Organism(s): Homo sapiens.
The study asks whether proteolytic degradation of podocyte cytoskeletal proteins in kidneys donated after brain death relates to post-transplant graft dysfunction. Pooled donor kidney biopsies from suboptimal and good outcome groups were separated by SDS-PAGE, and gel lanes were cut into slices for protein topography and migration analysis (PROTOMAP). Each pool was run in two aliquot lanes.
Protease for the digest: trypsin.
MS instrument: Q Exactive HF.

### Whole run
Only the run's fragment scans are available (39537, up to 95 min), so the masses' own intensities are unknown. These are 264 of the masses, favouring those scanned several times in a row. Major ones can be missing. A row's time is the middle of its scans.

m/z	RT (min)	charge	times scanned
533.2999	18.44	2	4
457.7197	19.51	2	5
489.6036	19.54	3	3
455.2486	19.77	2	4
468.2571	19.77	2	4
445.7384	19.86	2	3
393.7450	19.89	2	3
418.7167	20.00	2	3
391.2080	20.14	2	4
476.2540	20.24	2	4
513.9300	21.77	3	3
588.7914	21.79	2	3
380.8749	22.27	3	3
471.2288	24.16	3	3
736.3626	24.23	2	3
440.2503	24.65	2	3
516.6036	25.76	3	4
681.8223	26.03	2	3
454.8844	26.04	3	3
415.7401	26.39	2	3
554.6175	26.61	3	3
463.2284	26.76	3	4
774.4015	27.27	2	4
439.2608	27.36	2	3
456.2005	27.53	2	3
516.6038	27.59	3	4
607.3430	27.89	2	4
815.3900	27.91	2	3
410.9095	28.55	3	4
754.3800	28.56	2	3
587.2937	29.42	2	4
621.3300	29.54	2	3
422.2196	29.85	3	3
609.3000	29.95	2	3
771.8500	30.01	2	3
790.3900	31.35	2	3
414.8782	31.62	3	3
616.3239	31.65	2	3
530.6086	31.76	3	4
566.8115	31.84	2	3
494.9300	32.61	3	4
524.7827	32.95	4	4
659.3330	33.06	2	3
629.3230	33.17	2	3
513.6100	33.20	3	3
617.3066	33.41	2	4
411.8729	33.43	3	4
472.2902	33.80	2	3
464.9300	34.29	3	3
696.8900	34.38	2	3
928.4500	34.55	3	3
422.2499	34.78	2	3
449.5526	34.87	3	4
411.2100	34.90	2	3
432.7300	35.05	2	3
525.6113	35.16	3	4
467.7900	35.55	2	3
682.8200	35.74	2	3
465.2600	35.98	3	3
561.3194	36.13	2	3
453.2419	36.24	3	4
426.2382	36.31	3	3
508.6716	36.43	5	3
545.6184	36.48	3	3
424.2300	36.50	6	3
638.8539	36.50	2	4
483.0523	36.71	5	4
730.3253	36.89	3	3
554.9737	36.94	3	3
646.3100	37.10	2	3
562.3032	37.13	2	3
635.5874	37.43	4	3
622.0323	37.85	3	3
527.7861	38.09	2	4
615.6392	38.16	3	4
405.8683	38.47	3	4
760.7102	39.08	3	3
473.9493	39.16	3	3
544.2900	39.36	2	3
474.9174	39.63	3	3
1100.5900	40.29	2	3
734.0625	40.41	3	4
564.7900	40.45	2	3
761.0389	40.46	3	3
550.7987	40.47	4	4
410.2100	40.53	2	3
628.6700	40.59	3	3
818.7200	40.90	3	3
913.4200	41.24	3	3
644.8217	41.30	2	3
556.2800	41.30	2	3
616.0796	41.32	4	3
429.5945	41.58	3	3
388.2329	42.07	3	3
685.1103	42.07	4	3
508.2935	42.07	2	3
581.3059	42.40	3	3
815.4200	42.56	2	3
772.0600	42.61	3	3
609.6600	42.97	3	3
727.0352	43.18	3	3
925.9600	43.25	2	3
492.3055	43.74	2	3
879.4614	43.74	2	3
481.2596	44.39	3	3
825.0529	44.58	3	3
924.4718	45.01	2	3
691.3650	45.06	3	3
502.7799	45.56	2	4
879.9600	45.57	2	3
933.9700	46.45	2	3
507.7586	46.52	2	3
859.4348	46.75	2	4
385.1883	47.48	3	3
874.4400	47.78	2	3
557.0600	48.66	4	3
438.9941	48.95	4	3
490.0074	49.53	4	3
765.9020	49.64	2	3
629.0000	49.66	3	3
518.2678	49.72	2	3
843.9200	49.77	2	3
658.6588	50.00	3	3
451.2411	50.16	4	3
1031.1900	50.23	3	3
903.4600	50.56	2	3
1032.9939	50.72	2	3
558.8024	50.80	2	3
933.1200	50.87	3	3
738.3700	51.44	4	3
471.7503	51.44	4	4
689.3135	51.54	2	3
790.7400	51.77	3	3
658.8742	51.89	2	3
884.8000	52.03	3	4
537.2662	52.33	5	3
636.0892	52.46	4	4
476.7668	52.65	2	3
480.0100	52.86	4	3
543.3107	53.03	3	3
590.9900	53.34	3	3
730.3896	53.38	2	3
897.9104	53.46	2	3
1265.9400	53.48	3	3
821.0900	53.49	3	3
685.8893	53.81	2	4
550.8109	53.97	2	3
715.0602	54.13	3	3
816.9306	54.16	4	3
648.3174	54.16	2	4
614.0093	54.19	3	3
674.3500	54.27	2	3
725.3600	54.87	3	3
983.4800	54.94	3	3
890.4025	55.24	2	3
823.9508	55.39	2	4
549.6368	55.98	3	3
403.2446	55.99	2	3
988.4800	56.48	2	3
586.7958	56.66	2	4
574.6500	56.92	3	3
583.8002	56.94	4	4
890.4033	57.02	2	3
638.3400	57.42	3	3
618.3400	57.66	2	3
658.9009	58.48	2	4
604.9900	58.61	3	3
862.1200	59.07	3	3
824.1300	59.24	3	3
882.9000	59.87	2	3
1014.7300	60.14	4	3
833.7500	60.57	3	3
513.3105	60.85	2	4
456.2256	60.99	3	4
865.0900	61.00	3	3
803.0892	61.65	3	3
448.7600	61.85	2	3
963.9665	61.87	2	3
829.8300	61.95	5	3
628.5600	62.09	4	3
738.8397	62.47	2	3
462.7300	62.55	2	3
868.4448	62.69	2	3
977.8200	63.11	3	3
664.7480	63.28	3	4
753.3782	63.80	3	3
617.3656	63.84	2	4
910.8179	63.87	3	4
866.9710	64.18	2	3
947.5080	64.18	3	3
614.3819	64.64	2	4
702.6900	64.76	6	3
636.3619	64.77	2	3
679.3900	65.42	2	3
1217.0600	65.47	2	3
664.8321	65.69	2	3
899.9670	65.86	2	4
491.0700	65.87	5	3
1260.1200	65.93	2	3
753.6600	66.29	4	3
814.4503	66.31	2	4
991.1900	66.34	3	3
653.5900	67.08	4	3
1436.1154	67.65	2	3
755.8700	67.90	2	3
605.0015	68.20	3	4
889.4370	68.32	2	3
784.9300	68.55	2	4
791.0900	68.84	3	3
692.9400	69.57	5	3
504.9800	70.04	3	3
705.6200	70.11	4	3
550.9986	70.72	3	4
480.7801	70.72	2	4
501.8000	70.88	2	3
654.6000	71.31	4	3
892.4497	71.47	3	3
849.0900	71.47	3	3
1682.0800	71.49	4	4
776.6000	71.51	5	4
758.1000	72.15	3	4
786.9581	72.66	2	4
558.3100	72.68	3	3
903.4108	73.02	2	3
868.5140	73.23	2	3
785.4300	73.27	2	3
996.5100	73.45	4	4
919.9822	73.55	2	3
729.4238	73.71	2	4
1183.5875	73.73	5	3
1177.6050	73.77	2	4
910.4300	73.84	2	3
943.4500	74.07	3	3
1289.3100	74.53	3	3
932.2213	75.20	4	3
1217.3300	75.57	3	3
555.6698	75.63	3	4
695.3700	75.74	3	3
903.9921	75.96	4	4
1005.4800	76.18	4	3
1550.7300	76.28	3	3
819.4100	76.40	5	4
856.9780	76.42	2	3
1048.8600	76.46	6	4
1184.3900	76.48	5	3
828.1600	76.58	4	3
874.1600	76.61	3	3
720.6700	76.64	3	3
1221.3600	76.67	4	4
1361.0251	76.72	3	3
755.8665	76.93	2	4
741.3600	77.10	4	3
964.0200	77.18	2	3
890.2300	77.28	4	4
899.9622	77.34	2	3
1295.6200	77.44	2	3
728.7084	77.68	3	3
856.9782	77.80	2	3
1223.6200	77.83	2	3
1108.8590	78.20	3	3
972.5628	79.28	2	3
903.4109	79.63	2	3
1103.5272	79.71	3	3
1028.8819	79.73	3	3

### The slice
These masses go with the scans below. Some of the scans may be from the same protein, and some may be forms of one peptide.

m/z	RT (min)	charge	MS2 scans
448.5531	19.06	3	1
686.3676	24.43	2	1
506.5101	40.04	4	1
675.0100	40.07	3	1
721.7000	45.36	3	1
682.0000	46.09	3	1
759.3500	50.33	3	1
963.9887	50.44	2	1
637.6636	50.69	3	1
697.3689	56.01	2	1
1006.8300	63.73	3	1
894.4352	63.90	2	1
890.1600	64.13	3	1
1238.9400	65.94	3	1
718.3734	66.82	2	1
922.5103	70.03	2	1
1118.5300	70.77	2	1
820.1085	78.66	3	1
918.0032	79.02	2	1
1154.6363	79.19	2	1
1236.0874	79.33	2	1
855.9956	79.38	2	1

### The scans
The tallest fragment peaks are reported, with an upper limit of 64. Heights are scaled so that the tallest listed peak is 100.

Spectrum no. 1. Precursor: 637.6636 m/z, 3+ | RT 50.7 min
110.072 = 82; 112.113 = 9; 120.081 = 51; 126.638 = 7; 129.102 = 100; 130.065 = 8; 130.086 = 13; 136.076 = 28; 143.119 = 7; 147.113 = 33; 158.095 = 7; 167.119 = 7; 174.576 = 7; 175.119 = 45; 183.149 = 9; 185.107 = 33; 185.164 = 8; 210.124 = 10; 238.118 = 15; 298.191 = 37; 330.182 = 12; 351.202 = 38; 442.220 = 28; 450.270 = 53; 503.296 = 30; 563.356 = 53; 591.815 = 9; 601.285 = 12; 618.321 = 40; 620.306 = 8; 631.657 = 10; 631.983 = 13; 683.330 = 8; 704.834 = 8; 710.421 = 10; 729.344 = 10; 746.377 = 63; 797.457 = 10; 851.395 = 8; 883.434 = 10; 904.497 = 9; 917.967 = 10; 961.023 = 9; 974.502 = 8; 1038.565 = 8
ID: [Delta:H(2)C(2)]-PNIVLFSGSSHQDLSQR (90%)
From: Ribose-phosphate pyrophosphokinase 2 (PRPS2, P11908)
Ions assigned:
175.119,y1
503.296,y4
618.321,y5
746.377,y6
883.434,y7
442.220,y7^2
601.285,y11^2
238.118,b2
351.202,b3
450.270,b4
563.356,b5
710.421,b6
797.457,b7
704.834,b13^2
158.095,y1-17
729.344,y6-17
210.124,a2
631.657,p-18^3
631.983,p-17^3
110.072,imm H
120.081,imm F

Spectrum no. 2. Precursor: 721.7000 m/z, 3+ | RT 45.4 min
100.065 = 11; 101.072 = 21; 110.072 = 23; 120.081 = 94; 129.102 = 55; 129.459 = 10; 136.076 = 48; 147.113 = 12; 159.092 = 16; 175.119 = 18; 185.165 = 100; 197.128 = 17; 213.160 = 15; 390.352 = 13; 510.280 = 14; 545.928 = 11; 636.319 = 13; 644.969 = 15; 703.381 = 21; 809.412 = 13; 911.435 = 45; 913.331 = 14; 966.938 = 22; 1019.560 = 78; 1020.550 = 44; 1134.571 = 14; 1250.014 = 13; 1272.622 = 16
ID: none found

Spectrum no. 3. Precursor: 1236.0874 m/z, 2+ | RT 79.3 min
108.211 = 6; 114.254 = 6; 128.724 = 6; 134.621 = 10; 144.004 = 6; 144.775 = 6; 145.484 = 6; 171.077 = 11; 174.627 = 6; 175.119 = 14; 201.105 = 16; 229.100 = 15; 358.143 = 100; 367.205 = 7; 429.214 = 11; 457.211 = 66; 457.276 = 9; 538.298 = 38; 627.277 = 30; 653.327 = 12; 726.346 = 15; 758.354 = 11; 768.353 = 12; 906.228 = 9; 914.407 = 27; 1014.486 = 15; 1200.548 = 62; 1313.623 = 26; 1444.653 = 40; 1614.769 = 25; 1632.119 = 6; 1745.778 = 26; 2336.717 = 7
ID: [Acetyl]-AGVPMEVMGLMLGEFVDDYTVR (80%)
From: 26S proteasome non-ATPase regulatory subunit 14 (PSMD14, O00487), if the peptide is right
Ions assigned:
175.119,y1
538.298,y4
653.327,y5
768.353,y6
1014.486,y8
1200.548,y10
1313.623,y11
1444.653,y12
1614.769,y14
171.077,b2
367.205,b4
627.277,b6
726.346,b7
914.407,b9
201.105,int(PM-28)
229.100,int(PM)
358.143,int(PME)
457.211,int(VPME)

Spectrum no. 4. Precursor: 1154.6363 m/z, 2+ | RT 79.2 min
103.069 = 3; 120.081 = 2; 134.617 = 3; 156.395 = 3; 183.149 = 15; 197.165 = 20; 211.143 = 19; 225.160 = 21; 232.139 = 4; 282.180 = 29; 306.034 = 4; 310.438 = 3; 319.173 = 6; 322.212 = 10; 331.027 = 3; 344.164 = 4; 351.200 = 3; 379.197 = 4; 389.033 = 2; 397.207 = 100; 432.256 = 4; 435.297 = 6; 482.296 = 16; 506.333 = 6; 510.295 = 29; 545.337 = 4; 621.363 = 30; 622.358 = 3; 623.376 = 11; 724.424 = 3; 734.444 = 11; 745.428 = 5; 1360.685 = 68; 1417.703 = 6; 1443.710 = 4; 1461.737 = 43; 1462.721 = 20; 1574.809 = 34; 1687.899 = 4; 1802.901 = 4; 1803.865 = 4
ID: [Delta:H(2)C(2)]-VVPLADIITPNQFEAELLSGR (90%)
From: Pyridoxal kinase (PDXK, O00764)
Ions assigned:
232.139,y2
319.173,y3
432.256,y4
545.337,y5
745.428,y7
1360.685,y12
1461.737,y13
1574.809,y14
1687.899,y15
225.160,b2
322.212,b3
435.297,b4
506.333,b5
621.363,b6
734.444,b7
1443.710,y13-18
197.165,a2
183.149,int(PL-28)
211.143,int(PL)
282.180,int(PLA)
397.207,int(PLAD)
510.295,int(PLADI)
623.376,int(PLADII)
120.081,imm F

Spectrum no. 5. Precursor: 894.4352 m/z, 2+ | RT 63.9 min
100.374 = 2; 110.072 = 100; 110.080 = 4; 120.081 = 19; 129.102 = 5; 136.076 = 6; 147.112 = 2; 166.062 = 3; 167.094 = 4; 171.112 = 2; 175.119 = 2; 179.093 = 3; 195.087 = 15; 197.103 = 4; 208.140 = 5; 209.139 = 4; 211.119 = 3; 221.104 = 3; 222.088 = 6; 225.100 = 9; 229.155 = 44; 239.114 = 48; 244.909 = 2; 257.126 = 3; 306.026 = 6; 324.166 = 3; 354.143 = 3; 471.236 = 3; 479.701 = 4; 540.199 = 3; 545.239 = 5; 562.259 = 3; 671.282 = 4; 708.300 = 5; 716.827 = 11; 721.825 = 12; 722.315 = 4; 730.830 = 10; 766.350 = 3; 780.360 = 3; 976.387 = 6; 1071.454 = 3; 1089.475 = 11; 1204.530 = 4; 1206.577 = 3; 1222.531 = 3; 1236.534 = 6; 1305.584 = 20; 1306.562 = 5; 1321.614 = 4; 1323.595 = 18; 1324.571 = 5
ID: THN[Deamidated]GESVSYLFSHVPL (99%)
From: Ribose-phosphate pyrophosphokinase 2 (PRPS2, P11908) (or a close relative)
Ions assigned:
229.155,y2
239.114,b2
354.143,b3
540.199,b5
976.387,b9
1089.475,b10
545.239,b10^2
1236.534,b11
1323.595,b12
730.830,b13^2
780.360,b14^2
221.104,b2-18
708.300,b7-18
479.701,b9-18^2
1071.454,b10-18
1305.584,b12-18
1306.562,b12-17
721.825,b13-18^2
722.315,b13-17^2
211.119,a2
197.103,int(SH-28)
225.100,int(SH)
324.166,int(SHV)
471.236,int(FSHV)
110.072,imm H
120.081,imm F
136.076,imm Y

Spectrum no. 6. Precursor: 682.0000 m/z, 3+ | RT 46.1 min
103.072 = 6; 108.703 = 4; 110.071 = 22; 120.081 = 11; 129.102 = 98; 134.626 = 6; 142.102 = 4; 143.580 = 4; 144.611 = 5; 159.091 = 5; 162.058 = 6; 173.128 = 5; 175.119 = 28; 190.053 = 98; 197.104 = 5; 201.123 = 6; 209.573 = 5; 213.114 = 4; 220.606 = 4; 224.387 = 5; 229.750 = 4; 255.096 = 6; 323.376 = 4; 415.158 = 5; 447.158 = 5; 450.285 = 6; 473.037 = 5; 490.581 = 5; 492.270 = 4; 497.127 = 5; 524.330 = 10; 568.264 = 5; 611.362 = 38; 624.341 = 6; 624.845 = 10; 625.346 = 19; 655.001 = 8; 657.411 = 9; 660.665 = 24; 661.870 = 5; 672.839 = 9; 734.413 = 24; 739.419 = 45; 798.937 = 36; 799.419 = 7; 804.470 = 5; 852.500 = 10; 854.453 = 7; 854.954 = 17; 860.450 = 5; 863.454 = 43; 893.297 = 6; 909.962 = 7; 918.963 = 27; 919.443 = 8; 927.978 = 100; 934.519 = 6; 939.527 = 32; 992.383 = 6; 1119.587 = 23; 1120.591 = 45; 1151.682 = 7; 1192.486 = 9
ID: [Acetyl]-M[Oxidation]EEEC[Carbamidomethyl]RVLSIQSHVIR (90%)
From: Pyridoxal kinase (PDXK, O00764)
Ions assigned:
175.119,y1
524.330,y4
611.362,y5
739.419,y6
852.500,y7
939.527,y8
1151.682,y10
734.413,y12^2
798.937,y13^2
863.454,y14^2
927.978,y15^2
190.053,b1
893.297,b6
447.158,b6^2
992.383,b7
1192.486,b9
854.453,y14-18^2
854.954,y14-17^2
918.963,y15-18^2
255.096,b2-64
162.058,a1
660.665,p-64^3
173.128,int(LS-28)
201.123,int(LS)
110.071,imm H

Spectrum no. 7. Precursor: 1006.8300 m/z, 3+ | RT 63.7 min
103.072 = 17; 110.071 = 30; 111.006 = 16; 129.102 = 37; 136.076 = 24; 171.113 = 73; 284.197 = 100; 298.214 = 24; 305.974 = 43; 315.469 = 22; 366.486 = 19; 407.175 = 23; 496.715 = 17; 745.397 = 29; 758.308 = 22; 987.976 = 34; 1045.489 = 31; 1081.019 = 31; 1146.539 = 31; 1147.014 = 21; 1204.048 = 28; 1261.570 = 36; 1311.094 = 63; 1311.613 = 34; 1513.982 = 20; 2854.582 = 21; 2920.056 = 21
ID: VAILVDDMADTC[Carbamidomethyl]GTIC[Carbamidomethyl]HAADKLLSAGATK at M+1 (90%)
From: Ribose-phosphate pyrophosphokinase 2 (PRPS2, P11908)
Ions assigned:
987.976,y19^2
1045.489,y20^2
1081.019,y21^2
1146.539,y22^2
1204.048,y23^2
1261.570,y24^2
1311.094,y25^2
171.113,b2
284.197,b3
129.102,y1-18
298.214,int(AIL)
110.071,imm H

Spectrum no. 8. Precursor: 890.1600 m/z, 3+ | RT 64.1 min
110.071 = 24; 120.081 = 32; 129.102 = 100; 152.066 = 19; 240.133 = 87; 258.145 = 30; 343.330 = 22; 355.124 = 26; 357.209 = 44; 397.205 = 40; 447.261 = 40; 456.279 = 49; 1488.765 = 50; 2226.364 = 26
ID: EKVVPLADIITPNQFEAELLSGRK at M+1 (60%)
From: Pyridoxal kinase (PDXK, O00764), if the peptide is right
Ions assigned:
447.261,y4
1488.765,y13
258.145,b2
357.209,b3
456.279,b4
129.102,y1-18
240.133,b2-18
397.205,int(PLAD)
120.081,imm F

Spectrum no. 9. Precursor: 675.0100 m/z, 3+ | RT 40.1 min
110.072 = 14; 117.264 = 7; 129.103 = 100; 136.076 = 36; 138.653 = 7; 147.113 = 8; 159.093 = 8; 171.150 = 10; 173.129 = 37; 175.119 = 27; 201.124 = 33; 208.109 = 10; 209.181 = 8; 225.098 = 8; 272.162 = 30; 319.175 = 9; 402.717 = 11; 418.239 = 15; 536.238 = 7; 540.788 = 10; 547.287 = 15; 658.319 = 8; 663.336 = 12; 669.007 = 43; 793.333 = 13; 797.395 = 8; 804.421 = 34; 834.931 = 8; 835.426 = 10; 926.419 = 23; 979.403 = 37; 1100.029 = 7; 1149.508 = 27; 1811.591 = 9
ID: QPEPTKFDYLKEEVGSR (90%)
From: Arginine-hydroxylase NDUFAF5, mitochondrial (NDUFAF5, Q5TEU4)
Ions assigned:
175.119,y1
319.175,y3
418.239,y4
547.287,y5
804.421,y7
402.717,y7^2
540.788,y9^2
834.931,y14^2
658.319,y6-18
208.109,b2-18
536.238,b5-17
663.336,b6-18
926.419,b8-17
669.007,p-18^3
136.076,imm Y
835.426,y14^2 13C

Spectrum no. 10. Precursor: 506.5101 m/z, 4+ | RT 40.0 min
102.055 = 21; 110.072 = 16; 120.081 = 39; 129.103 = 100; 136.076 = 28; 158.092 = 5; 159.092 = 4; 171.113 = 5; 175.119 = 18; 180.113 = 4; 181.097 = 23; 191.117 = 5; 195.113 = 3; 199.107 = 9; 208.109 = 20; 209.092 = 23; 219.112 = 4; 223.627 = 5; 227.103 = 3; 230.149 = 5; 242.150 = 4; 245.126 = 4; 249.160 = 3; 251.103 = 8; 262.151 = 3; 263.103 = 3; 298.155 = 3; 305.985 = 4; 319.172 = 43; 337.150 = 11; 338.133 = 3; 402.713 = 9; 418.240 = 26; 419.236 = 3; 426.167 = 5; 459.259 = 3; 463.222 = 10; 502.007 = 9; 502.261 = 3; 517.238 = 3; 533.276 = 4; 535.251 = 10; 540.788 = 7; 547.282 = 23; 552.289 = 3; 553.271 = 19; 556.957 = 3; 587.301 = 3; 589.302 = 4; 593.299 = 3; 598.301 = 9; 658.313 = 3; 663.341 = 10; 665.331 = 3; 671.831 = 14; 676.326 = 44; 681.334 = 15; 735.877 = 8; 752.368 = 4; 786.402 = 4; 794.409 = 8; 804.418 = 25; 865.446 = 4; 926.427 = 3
Same neutral mass as scan 9, at another charge and at about the same time. The peaks in common include scan 9's y1, y3, y4, y5, y7, y7^2 and y9^2.
ID: QPEPTKFDYLKEEVGSR (99%)
From: Arginine-hydroxylase NDUFAF5, mitochondrial (NDUFAF5, Q5TEU4)
Ions assigned:
175.119,y1
262.151,y2
319.172,y3
418.240,y4
547.282,y5
676.326,y6
804.418,y7
402.713,y7^2
459.259,y8^2
540.788,y9^2
598.301,y10^2
671.831,y11^2
735.877,y12^2
786.402,y13^2
556.957,y14^3
158.092,y1-17
245.126,y2-17
658.313,y6-18
589.302,y10-18^2
208.109,b2-18
209.092,b2-17
337.150,b3-18
338.133,b3-17
535.251,b5-18
663.341,b6-18
926.427,b8-17
463.222,b8-18^2
502.007,p-18^4
171.113,int(PT-28)
181.097,int(PT-18)
199.107,int(PT)
227.103,int(PE)
230.149,int(TK)
263.103,int(FD)
426.167,int(FDY)
102.055,imm E
120.081,imm F
136.076,imm Y
502.261,p-18^4 13C

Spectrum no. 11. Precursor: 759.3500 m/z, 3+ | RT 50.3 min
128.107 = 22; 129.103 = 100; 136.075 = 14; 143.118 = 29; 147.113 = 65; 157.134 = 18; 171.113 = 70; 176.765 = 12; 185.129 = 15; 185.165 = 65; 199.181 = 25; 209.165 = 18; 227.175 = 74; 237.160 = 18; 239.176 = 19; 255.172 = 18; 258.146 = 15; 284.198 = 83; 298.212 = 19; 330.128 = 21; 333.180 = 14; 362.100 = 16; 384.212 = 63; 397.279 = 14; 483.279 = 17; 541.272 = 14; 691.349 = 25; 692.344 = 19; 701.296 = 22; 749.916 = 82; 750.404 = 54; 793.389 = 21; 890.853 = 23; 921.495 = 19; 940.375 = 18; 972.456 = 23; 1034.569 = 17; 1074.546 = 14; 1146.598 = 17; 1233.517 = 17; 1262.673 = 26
ID: VAILVDDMADTC[Carbamidomethyl]GTIC[Carbamidomethyl]HAADK (99%)
From: Ribose-phosphate pyrophosphokinase 2 (PRPS2, P11908) (or a close relative)
Ions assigned:
147.113,y1
333.180,y3
541.272,y5
701.296,y6
972.456,y9
1233.517,y11
890.853,y16^2
940.375,y17^2
171.113,b2
284.198,b3
397.279,b4
129.103,y1-18
143.118,a2
298.212,int(AIL)
330.128,int(VDD)
362.100,int(DDM)

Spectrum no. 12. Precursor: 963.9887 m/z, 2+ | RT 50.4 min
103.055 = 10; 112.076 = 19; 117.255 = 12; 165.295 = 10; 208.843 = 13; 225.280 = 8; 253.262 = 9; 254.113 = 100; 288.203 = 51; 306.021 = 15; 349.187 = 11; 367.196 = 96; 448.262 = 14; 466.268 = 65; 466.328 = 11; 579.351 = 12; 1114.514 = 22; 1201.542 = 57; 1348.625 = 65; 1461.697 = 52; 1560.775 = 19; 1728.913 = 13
Against scan 1, the neutral mass is about 15.99 Da heavier. Moved by the same mass: scan 1's b2 to 254.113, b3 to 367.196, b4 to 466.268, b5 to 579.351.
ID: [Acetyl]-PNIVLFSGSSHQDLSQR (90%)
From: Ribose-phosphate pyrophosphokinase 2 (PRPS2, P11908)
Ions assigned:
1114.514,y10
1201.542,y11
1348.625,y12
1461.697,y13
1560.775,y14
254.113,b2
367.196,b3
466.268,b4
579.351,b5
349.187,b3-18
448.262,b4-18
112.076,a1

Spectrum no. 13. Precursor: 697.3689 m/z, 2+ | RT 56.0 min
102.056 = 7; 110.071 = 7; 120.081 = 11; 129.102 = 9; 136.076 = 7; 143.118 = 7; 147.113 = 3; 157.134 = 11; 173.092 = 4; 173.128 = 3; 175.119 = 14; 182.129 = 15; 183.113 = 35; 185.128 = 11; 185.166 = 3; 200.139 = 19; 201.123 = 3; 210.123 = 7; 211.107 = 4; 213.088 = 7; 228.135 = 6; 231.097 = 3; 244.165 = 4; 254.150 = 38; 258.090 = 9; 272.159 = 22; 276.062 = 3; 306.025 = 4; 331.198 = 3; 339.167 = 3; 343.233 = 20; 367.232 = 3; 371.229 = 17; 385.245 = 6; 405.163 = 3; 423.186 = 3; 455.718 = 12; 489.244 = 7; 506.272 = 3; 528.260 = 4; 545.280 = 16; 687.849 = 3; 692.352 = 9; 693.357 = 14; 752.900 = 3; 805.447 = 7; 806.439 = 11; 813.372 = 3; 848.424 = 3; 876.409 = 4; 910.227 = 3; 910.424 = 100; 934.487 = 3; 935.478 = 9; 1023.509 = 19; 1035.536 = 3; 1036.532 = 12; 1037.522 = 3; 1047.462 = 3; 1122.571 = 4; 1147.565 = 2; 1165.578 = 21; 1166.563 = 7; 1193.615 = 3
ID: VTAVIPC[Carbamidomethyl]FPYAR (99%)
From: Ribose-phosphate pyrophosphokinase 2 (PRPS2, P11908) (or a close relative)
Ions assigned:
175.119,y1
506.272,y4
813.372,y6
910.424,y7
455.718,y7^2
1023.509,y8
1122.571,y9
1193.615,y10
201.123,b2
272.159,b3
371.229,b4
489.244,y4-17
183.113,b2-18
254.150,b3-18
173.128,a2
244.165,a3
343.233,a4
173.092,int(TA)
258.090,int(PC[Carbamidomethyl])
385.245,int(TAVI)
405.163,int(PC[Carbamidomethyl]F)
120.081,imm F
136.076,imm Y

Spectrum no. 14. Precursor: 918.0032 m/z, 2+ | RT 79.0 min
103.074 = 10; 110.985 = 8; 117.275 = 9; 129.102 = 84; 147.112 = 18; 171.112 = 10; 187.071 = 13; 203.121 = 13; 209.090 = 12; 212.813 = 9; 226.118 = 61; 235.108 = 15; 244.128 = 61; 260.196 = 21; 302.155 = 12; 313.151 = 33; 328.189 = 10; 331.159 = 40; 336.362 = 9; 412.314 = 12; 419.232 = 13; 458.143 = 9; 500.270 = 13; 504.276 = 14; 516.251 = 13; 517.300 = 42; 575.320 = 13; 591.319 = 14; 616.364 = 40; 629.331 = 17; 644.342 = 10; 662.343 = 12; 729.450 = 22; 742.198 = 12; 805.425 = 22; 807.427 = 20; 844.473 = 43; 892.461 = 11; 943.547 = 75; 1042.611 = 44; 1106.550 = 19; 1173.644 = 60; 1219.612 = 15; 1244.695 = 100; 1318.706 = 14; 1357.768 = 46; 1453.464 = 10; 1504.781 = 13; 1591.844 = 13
ID: DKSFLAMVVDIVQELK (99%)
From: Pyridoxal kinase (PDXK, O00764)
Ions assigned:
147.112,y1
260.196,y2
517.300,y4
616.364,y5
729.450,y6
844.473,y7
943.547,y8
1042.611,y9
1173.644,y10
1244.695,y11
1357.768,y12
244.128,b2
331.159,b3
591.319,b5
662.343,b6
892.461,b8
1106.550,b10
1318.706,b12
129.102,y1-18
500.270,y4-17
226.118,b2-18
313.151,b3-18
644.342,b6-18
235.108,int(SF)
302.155,int(AMV)

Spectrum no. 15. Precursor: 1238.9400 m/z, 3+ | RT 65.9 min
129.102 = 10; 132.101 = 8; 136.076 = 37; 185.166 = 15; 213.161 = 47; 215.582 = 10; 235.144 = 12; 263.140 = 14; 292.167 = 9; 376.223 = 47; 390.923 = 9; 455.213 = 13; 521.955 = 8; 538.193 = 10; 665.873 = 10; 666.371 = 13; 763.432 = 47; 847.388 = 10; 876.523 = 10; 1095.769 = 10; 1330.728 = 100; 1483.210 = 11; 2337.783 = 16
ID: LVYVC[Carbamidomethyl]DPVLGDKWDGEGSMYVPEDLLPVYKEK at M+1 (60%)
From: Pyridoxal kinase (PDXK, O00764), if the peptide is right
Ions assigned:
666.371,y5
763.432,y6
876.523,y7
1330.728,y11
665.873,y11^2
213.161,b2
376.223,b3
847.388,b7
129.102,y1-18
185.166,a2
235.144,int(VY-28)
263.140,int(VY)
292.167,int(YK)
455.213,int(PEDL)
538.193,int(YVC[Carbamidomethyl]D)
136.076,imm Y

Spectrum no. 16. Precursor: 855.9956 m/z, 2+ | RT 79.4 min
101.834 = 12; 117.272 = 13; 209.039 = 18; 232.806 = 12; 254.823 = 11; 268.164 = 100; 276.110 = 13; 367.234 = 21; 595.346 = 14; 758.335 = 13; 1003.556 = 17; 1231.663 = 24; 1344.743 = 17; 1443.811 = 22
ID: [Delta:H(2)C(2)]-IQVIDISMILAEAIR (35%)
From: Ribose-phosphate pyrophosphokinase 2 (PRPS2, P11908) (or a close relative), if the peptide is right
Ions assigned:
1003.556,y9
1231.663,y11
1344.743,y12
1443.811,y13
268.164,b2
367.234,b3
595.346,b5

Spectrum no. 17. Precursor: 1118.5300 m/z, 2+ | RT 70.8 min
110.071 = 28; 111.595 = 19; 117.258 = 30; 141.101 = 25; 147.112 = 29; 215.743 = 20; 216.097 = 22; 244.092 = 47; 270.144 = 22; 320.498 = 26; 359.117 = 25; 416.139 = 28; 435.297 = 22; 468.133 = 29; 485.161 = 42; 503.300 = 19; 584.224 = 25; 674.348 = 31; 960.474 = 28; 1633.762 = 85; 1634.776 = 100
ID: NEDGSVPATYQ[Deamidated]IYYMIGWK (55%) or NEDGSVPATYQIYYMIGWK at M+1 (35%)
From: Arginine-hydroxylase NDUFAF5, mitochondrial (NDUFAF5, Q5TEU4)
Ions assigned (top candidate):
147.112,y1
503.300,y4
960.474,y7
1634.776,y13
244.092,b2
359.117,b3
416.139,b4
485.161,b5-18
584.224,b6-18
216.097,a2
270.144,int(PAT)

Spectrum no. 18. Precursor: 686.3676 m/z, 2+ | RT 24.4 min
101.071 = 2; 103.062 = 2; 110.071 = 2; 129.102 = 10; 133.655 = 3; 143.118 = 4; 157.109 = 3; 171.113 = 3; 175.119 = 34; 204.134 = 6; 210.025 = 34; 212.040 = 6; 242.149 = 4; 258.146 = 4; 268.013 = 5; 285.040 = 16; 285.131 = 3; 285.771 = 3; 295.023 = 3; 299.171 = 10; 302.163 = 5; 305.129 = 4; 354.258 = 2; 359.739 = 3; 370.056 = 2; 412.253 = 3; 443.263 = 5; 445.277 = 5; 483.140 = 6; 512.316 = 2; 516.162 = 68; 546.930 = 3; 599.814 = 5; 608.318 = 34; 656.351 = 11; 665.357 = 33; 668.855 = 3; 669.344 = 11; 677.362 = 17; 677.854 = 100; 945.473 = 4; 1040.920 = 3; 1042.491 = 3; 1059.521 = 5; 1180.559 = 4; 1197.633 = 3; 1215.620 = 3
ID: RRNPAGSVVMER (90%)
From: Pyridoxal kinase (PDXK, O00764)
Ions assigned:
175.119,y1
945.473,y9
1059.521,y10
1215.620,y11
608.318,y11^2
1197.633,b11
157.109,y1-18
1042.491,y10-17
599.814,y11-17^2
677.362,p-18^2
677.854,p-17^2

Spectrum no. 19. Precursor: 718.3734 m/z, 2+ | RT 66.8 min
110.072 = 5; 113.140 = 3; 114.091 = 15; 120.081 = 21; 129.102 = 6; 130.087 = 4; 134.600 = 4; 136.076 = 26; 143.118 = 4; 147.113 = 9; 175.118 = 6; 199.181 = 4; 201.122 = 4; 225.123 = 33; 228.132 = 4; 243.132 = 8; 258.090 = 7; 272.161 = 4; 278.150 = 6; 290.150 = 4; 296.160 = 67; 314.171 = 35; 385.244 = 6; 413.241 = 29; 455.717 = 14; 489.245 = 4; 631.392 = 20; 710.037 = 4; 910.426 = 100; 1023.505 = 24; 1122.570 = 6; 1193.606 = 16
ID: [Acetyl]-VTAVIPC[Carbamidomethyl]FPYAR (40%)
From: Ribose-phosphate pyrophosphokinase 2 (PRPS2, P11908) (or a close relative), if the peptide is right
Ions assigned:
175.118,y1
910.426,y7
455.717,y7^2
1023.505,y8
1122.570,y9
1193.606,y10
243.132,b2
314.171,b3
413.241,b4
489.245,y4-17
225.123,b2-18
296.160,b3-18
114.091,a1
385.244,a4
258.090,int(PC[Carbamidomethyl])
272.161,int(TAV)
120.081,imm F
136.076,imm Y

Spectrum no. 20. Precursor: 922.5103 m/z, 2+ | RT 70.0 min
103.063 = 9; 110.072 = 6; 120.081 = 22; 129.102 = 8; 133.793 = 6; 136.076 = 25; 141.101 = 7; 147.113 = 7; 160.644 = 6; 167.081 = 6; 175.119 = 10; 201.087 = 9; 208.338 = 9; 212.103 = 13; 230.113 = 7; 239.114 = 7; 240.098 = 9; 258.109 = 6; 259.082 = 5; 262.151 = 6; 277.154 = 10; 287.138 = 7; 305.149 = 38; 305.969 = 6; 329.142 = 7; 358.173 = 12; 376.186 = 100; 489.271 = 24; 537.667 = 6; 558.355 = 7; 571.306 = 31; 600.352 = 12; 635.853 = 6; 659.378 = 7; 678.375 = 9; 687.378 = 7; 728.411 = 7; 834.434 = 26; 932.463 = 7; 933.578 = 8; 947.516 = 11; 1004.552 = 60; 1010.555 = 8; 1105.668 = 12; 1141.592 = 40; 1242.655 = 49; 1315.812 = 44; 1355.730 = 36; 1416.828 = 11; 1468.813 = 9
ID: [Acetyl]-VYAILTHGIFSGPAISR (80%)
From: Ribose-phosphate pyrophosphokinase 2 (PRPS2, P11908) (or a close relative), if the peptide is right
Ions assigned:
175.119,y1
262.151,y2
600.352,y6
687.378,y7
834.434,y8
947.516,y9
1004.552,y10
1141.592,y11
571.306,y11^2
1242.655,y12
1355.730,y13
678.375,y13^2
1468.813,y14
305.149,b2
376.186,b3
489.271,b4
1010.555,b9
287.138,b2-18
358.173,b3-18
277.154,a2
239.114,int(TH)
110.072,imm H
120.081,imm F
136.076,imm Y

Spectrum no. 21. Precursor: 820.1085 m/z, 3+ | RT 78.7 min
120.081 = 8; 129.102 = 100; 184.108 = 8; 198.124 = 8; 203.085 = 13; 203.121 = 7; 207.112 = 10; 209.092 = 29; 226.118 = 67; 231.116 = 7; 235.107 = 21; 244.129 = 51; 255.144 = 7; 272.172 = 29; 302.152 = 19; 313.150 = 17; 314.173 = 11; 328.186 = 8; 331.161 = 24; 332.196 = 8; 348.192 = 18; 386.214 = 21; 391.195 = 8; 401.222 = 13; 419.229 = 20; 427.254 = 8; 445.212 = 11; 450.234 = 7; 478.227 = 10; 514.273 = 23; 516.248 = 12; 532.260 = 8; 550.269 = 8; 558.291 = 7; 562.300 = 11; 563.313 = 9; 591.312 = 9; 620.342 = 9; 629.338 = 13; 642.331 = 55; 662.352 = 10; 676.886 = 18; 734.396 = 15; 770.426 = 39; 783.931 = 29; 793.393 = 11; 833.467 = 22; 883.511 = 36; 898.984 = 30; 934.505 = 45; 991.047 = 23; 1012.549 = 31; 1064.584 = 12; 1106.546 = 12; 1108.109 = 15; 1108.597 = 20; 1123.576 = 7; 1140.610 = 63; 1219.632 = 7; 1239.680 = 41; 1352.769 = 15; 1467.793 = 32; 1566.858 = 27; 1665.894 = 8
Relative to scan 14, the neutral mass is about 623.31 Da heavier. The peaks in common include that scan's b2, b3, b5, b6 and b10. Moved by the same mass: that scan's y1 to 770.426 (y6 here), y2 to 883.511 (y7 here), y4 to 1140.610 (y9 here), y5 to 1239.680 (y10 here), y6 to 1352.769 (y11 here).
ID: DKSFLAMVVDIVQELKQQNPR (99%)
From: Pyridoxal kinase (PDXK, O00764)
Ions assigned:
272.172,y2
386.214,y3
514.273,y4
642.331,y5
770.426,y6
883.511,y7
1012.549,y8
1140.610,y9
1239.680,y10
620.342,y10^2
1352.769,y11
676.886,y11^2
1467.793,y12
734.396,y12^2
1566.858,y13
783.931,y13^2
833.467,y14^2
898.984,y15^2
934.505,y16^2
991.047,y17^2
1064.584,y18^2
1108.109,y19^2
244.129,b2
331.161,b3
478.227,b4
591.312,b5
662.352,b6
793.393,b7
1106.546,b10
1219.632,b11
255.144,y2-17
1123.576,y9-17
562.300,y9-17^2
226.118,b2-18
313.150,b3-18
450.234,a4
203.085,int(AM)
203.121,int(MV-28)
207.112,int(SF-28)
231.116,int(MV)
235.107,int(SF)
302.152,int(AMV)
314.173,int(VVD)
328.186,int(VDI)
332.196,int(FLA)
348.192,int(SFL)
401.222,int(AMVV)
419.229,int(SFLA)
427.254,int(VVDI)
445.212,int(MVVD)
120.081,imm F

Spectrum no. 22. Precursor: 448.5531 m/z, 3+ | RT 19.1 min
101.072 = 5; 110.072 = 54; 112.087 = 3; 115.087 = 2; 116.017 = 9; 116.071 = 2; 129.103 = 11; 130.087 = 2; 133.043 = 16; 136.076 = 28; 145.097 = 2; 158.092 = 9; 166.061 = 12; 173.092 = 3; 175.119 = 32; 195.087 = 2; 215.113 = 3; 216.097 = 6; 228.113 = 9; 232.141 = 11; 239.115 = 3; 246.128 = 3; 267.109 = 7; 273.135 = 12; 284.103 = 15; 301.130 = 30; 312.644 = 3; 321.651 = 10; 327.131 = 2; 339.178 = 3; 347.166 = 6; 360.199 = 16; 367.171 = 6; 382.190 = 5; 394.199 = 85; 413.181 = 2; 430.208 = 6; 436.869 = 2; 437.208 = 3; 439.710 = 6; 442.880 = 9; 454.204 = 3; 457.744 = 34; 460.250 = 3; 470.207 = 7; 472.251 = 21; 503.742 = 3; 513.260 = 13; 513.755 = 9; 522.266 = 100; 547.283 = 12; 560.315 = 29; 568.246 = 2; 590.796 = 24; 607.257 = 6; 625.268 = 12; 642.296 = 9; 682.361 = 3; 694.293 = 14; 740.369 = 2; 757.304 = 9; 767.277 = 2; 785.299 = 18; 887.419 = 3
ID: YHESQARPAER (99%)
From: Arginine-hydroxylase NDUFAF5, mitochondrial (NDUFAF5, Q5TEU4)
Ions assigned:
175.119,y1
472.251,y4
457.744,y8^2
522.266,y9^2
590.796,y10^2
394.199,y10^3
301.130,b2
158.092,y1-17
682.361,y6-17
513.260,y9-18^2
513.755,y9-17^2
273.135,a2
442.880,p-17^3
216.097,int(SQ)
239.115,int(HE-28)
267.109,int(HE)
101.072,imm Q
110.072,imm H
112.087,imm R-17
136.076,imm Y
Likely interfering peptide: ATGHSGGGC[Carbamidomethyl]ISQGR/3 at m/z 448.87, with b2 173.092, y2 232.141, y3 360.199, b4 367.171, b5 454.204, y5 560.315, b7 568.246, b8 625.268, b9 785.299

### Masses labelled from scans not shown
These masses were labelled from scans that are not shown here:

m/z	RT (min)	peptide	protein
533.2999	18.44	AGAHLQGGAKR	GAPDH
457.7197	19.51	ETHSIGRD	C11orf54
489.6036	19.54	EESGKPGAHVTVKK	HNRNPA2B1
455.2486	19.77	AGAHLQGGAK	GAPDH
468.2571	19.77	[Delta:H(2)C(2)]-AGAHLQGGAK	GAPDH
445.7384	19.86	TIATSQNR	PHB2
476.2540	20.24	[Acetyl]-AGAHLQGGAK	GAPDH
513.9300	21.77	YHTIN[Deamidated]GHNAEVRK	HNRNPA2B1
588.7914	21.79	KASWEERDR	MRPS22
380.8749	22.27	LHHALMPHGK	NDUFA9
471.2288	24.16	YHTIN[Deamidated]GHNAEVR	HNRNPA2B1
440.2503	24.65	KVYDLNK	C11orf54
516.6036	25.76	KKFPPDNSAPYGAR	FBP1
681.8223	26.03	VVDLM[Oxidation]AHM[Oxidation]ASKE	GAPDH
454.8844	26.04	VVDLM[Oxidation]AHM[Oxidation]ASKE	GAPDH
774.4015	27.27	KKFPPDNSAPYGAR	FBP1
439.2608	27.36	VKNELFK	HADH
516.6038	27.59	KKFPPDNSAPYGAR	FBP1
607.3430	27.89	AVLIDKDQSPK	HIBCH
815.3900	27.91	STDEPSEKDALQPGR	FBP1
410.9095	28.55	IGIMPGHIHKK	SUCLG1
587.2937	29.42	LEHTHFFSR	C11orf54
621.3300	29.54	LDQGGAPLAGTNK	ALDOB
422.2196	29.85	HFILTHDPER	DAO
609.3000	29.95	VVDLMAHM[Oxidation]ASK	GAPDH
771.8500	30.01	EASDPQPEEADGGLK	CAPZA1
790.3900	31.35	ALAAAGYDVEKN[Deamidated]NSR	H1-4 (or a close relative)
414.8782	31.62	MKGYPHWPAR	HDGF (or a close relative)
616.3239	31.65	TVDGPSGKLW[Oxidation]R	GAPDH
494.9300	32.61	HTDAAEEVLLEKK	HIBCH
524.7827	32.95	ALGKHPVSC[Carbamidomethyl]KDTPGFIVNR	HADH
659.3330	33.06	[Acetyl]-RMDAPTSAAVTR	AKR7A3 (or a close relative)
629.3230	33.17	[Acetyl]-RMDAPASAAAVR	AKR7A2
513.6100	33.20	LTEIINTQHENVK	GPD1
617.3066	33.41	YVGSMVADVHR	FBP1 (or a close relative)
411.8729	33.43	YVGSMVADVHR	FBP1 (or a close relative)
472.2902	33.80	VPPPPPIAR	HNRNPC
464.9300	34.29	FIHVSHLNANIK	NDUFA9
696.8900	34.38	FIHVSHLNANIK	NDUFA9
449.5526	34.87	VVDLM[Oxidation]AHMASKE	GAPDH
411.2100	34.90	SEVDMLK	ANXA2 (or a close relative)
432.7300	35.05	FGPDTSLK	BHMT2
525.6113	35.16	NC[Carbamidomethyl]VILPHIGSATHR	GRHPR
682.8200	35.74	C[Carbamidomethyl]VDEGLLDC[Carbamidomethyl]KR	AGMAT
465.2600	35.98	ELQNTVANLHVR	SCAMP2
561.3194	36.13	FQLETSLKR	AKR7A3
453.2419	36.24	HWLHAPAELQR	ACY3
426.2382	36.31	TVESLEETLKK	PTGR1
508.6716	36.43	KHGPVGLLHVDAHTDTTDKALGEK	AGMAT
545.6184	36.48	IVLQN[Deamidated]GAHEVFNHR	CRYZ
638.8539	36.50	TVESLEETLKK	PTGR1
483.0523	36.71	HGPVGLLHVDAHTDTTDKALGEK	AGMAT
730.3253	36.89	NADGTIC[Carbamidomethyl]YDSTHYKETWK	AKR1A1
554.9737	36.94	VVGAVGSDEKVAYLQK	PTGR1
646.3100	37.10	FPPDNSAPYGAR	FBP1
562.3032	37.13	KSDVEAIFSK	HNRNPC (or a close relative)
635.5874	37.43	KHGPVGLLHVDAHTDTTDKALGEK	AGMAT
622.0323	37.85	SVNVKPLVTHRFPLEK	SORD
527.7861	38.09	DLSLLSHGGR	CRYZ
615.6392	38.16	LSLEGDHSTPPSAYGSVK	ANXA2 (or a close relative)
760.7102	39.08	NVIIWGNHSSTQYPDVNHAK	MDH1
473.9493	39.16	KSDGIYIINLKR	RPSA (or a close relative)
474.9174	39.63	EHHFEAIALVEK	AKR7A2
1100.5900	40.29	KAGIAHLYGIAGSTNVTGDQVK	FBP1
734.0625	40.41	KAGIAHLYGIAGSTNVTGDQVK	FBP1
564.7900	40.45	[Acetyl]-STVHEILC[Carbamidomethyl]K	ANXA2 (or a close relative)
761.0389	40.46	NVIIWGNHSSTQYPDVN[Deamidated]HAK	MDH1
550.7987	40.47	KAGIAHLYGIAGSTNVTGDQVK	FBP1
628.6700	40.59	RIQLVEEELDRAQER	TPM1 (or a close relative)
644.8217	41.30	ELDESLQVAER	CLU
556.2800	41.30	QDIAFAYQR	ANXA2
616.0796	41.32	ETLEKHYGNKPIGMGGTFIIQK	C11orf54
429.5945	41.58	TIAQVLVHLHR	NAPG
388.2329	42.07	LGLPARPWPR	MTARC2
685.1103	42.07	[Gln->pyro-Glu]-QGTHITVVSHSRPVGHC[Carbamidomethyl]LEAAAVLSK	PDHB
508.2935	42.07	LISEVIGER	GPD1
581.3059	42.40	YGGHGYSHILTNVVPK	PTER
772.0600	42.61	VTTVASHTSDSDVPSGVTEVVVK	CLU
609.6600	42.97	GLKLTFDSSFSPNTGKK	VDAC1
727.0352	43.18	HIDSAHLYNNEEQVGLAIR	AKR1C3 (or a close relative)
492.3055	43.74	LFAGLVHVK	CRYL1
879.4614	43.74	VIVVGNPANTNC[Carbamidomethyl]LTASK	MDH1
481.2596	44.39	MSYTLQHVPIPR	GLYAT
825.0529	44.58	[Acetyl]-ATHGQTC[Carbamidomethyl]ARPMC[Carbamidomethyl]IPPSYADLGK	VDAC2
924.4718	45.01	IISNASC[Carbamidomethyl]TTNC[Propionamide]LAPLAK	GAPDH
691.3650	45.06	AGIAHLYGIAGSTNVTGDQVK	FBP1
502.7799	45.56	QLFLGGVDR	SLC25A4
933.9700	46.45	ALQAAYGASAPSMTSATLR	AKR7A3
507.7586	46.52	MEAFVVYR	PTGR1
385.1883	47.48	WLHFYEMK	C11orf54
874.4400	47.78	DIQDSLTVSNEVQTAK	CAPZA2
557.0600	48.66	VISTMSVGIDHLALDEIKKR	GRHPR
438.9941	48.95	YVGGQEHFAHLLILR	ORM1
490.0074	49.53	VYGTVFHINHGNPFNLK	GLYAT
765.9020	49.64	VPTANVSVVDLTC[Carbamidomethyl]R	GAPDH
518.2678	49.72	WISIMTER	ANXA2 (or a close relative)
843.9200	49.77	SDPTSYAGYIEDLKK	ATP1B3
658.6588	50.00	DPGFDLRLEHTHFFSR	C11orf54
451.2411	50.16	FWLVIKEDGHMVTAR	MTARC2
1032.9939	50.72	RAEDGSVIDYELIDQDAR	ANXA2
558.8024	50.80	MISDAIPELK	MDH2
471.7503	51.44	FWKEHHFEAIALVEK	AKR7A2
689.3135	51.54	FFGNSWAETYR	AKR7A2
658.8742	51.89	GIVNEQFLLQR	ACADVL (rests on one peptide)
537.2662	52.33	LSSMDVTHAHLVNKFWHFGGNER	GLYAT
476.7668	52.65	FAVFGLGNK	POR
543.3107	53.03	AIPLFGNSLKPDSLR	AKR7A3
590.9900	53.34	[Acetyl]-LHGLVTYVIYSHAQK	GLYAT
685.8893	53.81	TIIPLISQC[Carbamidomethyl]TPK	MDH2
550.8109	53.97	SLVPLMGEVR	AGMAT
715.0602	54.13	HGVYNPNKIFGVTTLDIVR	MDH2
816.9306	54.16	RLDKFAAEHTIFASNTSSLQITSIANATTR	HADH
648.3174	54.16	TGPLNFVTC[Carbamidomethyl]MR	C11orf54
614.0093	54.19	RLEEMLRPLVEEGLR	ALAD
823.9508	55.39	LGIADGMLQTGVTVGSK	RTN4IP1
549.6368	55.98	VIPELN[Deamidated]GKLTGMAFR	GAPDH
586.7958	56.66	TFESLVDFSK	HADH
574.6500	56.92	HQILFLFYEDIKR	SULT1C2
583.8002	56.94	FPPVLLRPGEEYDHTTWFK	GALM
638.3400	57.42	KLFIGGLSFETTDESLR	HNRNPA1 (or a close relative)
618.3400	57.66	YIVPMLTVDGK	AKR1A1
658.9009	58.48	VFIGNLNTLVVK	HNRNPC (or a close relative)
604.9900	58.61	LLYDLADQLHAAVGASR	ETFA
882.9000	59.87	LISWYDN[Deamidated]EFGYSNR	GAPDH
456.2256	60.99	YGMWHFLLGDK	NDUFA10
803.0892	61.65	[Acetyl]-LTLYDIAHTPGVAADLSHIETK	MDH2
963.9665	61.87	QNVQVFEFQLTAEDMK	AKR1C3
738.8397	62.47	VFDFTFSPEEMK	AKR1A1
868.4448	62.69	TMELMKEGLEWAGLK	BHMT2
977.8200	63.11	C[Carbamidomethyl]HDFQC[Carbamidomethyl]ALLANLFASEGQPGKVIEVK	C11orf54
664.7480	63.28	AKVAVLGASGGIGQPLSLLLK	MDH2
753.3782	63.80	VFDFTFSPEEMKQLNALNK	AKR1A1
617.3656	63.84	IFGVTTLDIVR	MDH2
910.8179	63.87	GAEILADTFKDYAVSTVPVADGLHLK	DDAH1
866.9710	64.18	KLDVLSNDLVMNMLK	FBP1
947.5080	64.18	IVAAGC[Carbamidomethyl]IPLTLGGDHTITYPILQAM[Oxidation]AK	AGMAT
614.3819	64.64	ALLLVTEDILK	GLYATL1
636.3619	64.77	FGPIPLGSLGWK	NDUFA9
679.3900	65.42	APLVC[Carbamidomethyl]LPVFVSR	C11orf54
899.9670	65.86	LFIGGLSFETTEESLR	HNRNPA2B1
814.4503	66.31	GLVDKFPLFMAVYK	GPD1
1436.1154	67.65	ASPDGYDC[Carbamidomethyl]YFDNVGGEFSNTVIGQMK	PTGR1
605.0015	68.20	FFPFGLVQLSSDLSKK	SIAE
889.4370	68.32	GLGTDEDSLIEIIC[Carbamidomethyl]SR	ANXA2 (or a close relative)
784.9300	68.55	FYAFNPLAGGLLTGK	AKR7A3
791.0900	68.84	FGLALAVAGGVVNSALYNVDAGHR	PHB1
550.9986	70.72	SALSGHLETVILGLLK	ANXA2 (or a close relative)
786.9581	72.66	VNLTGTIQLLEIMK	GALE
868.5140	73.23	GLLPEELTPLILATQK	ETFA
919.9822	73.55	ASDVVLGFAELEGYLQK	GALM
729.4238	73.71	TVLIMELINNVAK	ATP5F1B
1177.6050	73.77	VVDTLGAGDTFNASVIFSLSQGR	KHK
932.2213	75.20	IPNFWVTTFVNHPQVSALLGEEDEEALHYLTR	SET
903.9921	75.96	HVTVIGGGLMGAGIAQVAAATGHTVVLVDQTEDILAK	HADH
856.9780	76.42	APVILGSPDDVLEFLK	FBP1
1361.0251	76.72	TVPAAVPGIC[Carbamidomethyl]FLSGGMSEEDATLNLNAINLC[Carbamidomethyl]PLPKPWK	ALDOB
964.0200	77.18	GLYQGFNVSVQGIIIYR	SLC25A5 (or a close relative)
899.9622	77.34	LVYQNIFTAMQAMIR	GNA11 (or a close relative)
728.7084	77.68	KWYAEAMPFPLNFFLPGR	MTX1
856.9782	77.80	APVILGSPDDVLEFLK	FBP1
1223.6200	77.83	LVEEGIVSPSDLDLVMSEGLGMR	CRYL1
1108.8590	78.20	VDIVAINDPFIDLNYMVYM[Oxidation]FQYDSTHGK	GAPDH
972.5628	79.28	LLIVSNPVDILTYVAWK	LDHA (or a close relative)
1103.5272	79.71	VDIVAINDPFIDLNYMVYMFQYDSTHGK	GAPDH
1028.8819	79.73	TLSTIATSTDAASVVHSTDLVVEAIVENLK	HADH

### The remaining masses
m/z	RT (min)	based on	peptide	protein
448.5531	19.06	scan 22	YHESQARPAER	NDUFAF5
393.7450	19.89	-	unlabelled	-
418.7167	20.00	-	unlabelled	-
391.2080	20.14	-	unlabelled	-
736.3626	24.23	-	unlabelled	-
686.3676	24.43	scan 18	RRNPAGSVVMER	PDXK
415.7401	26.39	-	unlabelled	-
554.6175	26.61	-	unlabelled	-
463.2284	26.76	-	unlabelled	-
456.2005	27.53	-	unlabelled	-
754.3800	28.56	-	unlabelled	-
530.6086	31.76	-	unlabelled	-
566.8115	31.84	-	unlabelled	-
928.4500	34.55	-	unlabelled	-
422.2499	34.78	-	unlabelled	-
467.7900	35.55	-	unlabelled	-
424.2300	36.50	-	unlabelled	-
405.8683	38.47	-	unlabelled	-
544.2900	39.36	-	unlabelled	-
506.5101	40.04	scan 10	QPEPTKFDYLKEEVGSR	NDUFAF5
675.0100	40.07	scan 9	QPEPTKFDYLKEEVGSR	NDUFAF5
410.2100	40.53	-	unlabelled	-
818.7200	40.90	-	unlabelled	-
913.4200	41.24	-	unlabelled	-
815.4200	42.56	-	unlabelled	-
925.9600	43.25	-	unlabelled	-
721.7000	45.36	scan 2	unlabelled	-
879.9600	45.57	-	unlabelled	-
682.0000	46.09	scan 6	[Acetyl]-M[Oxidation]EEEC[Carbamidomethyl]RVLSIQSHVIR	PDXK
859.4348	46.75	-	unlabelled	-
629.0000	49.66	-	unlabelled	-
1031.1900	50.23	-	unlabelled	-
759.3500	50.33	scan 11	VAILVDDMADTC[Carbamidomethyl]GTIC[Carbamidomethyl]HAADK	PRPS2 (or a close relative)
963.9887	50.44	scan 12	[Acetyl]-PNIVLFSGSSHQDLSQR	PRPS2
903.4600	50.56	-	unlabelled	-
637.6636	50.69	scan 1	[Delta:H(2)C(2)]-PNIVLFSGSSHQDLSQR	PRPS2
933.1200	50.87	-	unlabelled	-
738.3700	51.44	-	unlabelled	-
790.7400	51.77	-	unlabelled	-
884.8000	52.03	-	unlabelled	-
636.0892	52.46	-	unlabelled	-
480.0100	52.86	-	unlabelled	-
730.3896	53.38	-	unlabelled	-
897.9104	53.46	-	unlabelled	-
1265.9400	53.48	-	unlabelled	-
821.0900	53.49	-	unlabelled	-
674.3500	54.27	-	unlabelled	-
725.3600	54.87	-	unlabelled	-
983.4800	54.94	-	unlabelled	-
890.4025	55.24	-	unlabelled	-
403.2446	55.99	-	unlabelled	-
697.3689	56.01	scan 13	VTAVIPC[Carbamidomethyl]FPYAR	PRPS2 (or a close relative)
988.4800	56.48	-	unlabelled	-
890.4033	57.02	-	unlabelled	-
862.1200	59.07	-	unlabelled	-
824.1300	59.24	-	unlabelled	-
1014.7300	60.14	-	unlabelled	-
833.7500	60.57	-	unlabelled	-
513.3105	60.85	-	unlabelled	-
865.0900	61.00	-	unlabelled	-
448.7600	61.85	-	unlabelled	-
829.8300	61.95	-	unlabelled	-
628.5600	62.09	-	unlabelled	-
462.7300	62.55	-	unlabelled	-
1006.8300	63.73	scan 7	VAILVDDMADTC[Carbamidomethyl]GTIC[Carbamidomethyl]HAADKLLSAGATK at M+1	PRPS2
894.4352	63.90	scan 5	THN[Deamidated]GESVSYLFSHVPL	PRPS2 (or a close relative)
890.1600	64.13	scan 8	EKVVPLADIITPNQFEAELLSGRK at M+1 (uncertain)	PDXK, if the peptide is right
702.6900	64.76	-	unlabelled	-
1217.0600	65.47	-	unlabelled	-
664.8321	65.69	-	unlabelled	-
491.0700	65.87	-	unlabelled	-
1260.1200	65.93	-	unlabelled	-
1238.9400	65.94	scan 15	LVYVC[Carbamidomethyl]DPVLGDKWDGEGSMYVPEDLLPVYKEK at M+1 (uncertain)	PDXK, if the peptide is right
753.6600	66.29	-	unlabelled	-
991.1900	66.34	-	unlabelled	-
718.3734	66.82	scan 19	[Acetyl]-VTAVIPC[Carbamidomethyl]FPYAR (only a guess)	PRPS2 (or a close relative), if the peptide is right
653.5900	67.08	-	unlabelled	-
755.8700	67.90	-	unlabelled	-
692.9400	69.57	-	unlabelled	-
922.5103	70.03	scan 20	[Acetyl]-VYAILTHGIFSGPAISR (uncertain)	PRPS2 (or a close relative), if the peptide is right
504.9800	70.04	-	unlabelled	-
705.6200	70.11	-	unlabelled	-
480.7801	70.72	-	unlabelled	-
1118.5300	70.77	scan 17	NEDGSVPATYQ[Deamidated]IYYMIGWK (uncertain)	NDUFAF5
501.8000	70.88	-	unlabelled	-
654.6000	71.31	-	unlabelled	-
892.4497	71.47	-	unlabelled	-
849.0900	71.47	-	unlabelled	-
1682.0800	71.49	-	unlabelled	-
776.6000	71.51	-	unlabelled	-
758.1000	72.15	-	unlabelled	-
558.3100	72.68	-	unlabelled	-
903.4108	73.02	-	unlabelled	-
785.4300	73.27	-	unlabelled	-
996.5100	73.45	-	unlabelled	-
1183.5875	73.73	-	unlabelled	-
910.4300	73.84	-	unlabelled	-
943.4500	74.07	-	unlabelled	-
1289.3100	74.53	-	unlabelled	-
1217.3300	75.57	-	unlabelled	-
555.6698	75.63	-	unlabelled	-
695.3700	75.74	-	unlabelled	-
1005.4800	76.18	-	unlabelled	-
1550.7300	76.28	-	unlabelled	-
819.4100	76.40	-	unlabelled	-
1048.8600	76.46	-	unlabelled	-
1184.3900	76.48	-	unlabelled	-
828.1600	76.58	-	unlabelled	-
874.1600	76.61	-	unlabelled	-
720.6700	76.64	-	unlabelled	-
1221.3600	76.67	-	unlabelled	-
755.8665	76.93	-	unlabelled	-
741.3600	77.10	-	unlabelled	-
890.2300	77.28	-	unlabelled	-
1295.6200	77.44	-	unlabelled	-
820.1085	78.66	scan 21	DKSFLAMVVDIVQELKQQNPR	PDXK
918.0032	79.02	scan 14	DKSFLAMVVDIVQELK	PDXK
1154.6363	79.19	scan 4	[Delta:H(2)C(2)]-VVPLADIITPNQFEAELLSGR	PDXK
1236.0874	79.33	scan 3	[Acetyl]-AGVPMEVMGLMLGEFVDDYTVR (uncertain)	PSMD14, if the peptide is right
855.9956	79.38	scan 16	[Delta:H(2)C(2)]-IQVIDISMILAEAIR (only a guess)	PRPS2 (or a close relative), if the peptide is right
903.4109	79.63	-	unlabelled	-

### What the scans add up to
- Scans 1, 5, 7, 11, 12 and 13: 5 peptides of Ribose-phosphate pyrophosphokinase 2 (PRPS2, P11908). These scans cover residues 2-18, 85-96, 215-243 and 303-318 of its 318 residues. 3 of the peptides could also come from a close relative. Scans 16, 19 and 20 may belong here too.
- Scans 4, 6, 14, 18 and 21: 5 peptides of Pyridoxal kinase (PDXK, O00764). These scans cover residues 1-16, 87-107, 140-160 and 207-218 of its 312 residues. Scans 8 and 15 may belong here too.
- Scans 9, 10, 17 and 22: 3 peptides of Arginine-hydroxylase NDUFAF5, mitochondrial (NDUFAF5, Q5TEU4). These scans cover residues 62-78 and 292-321 of its 345 residues.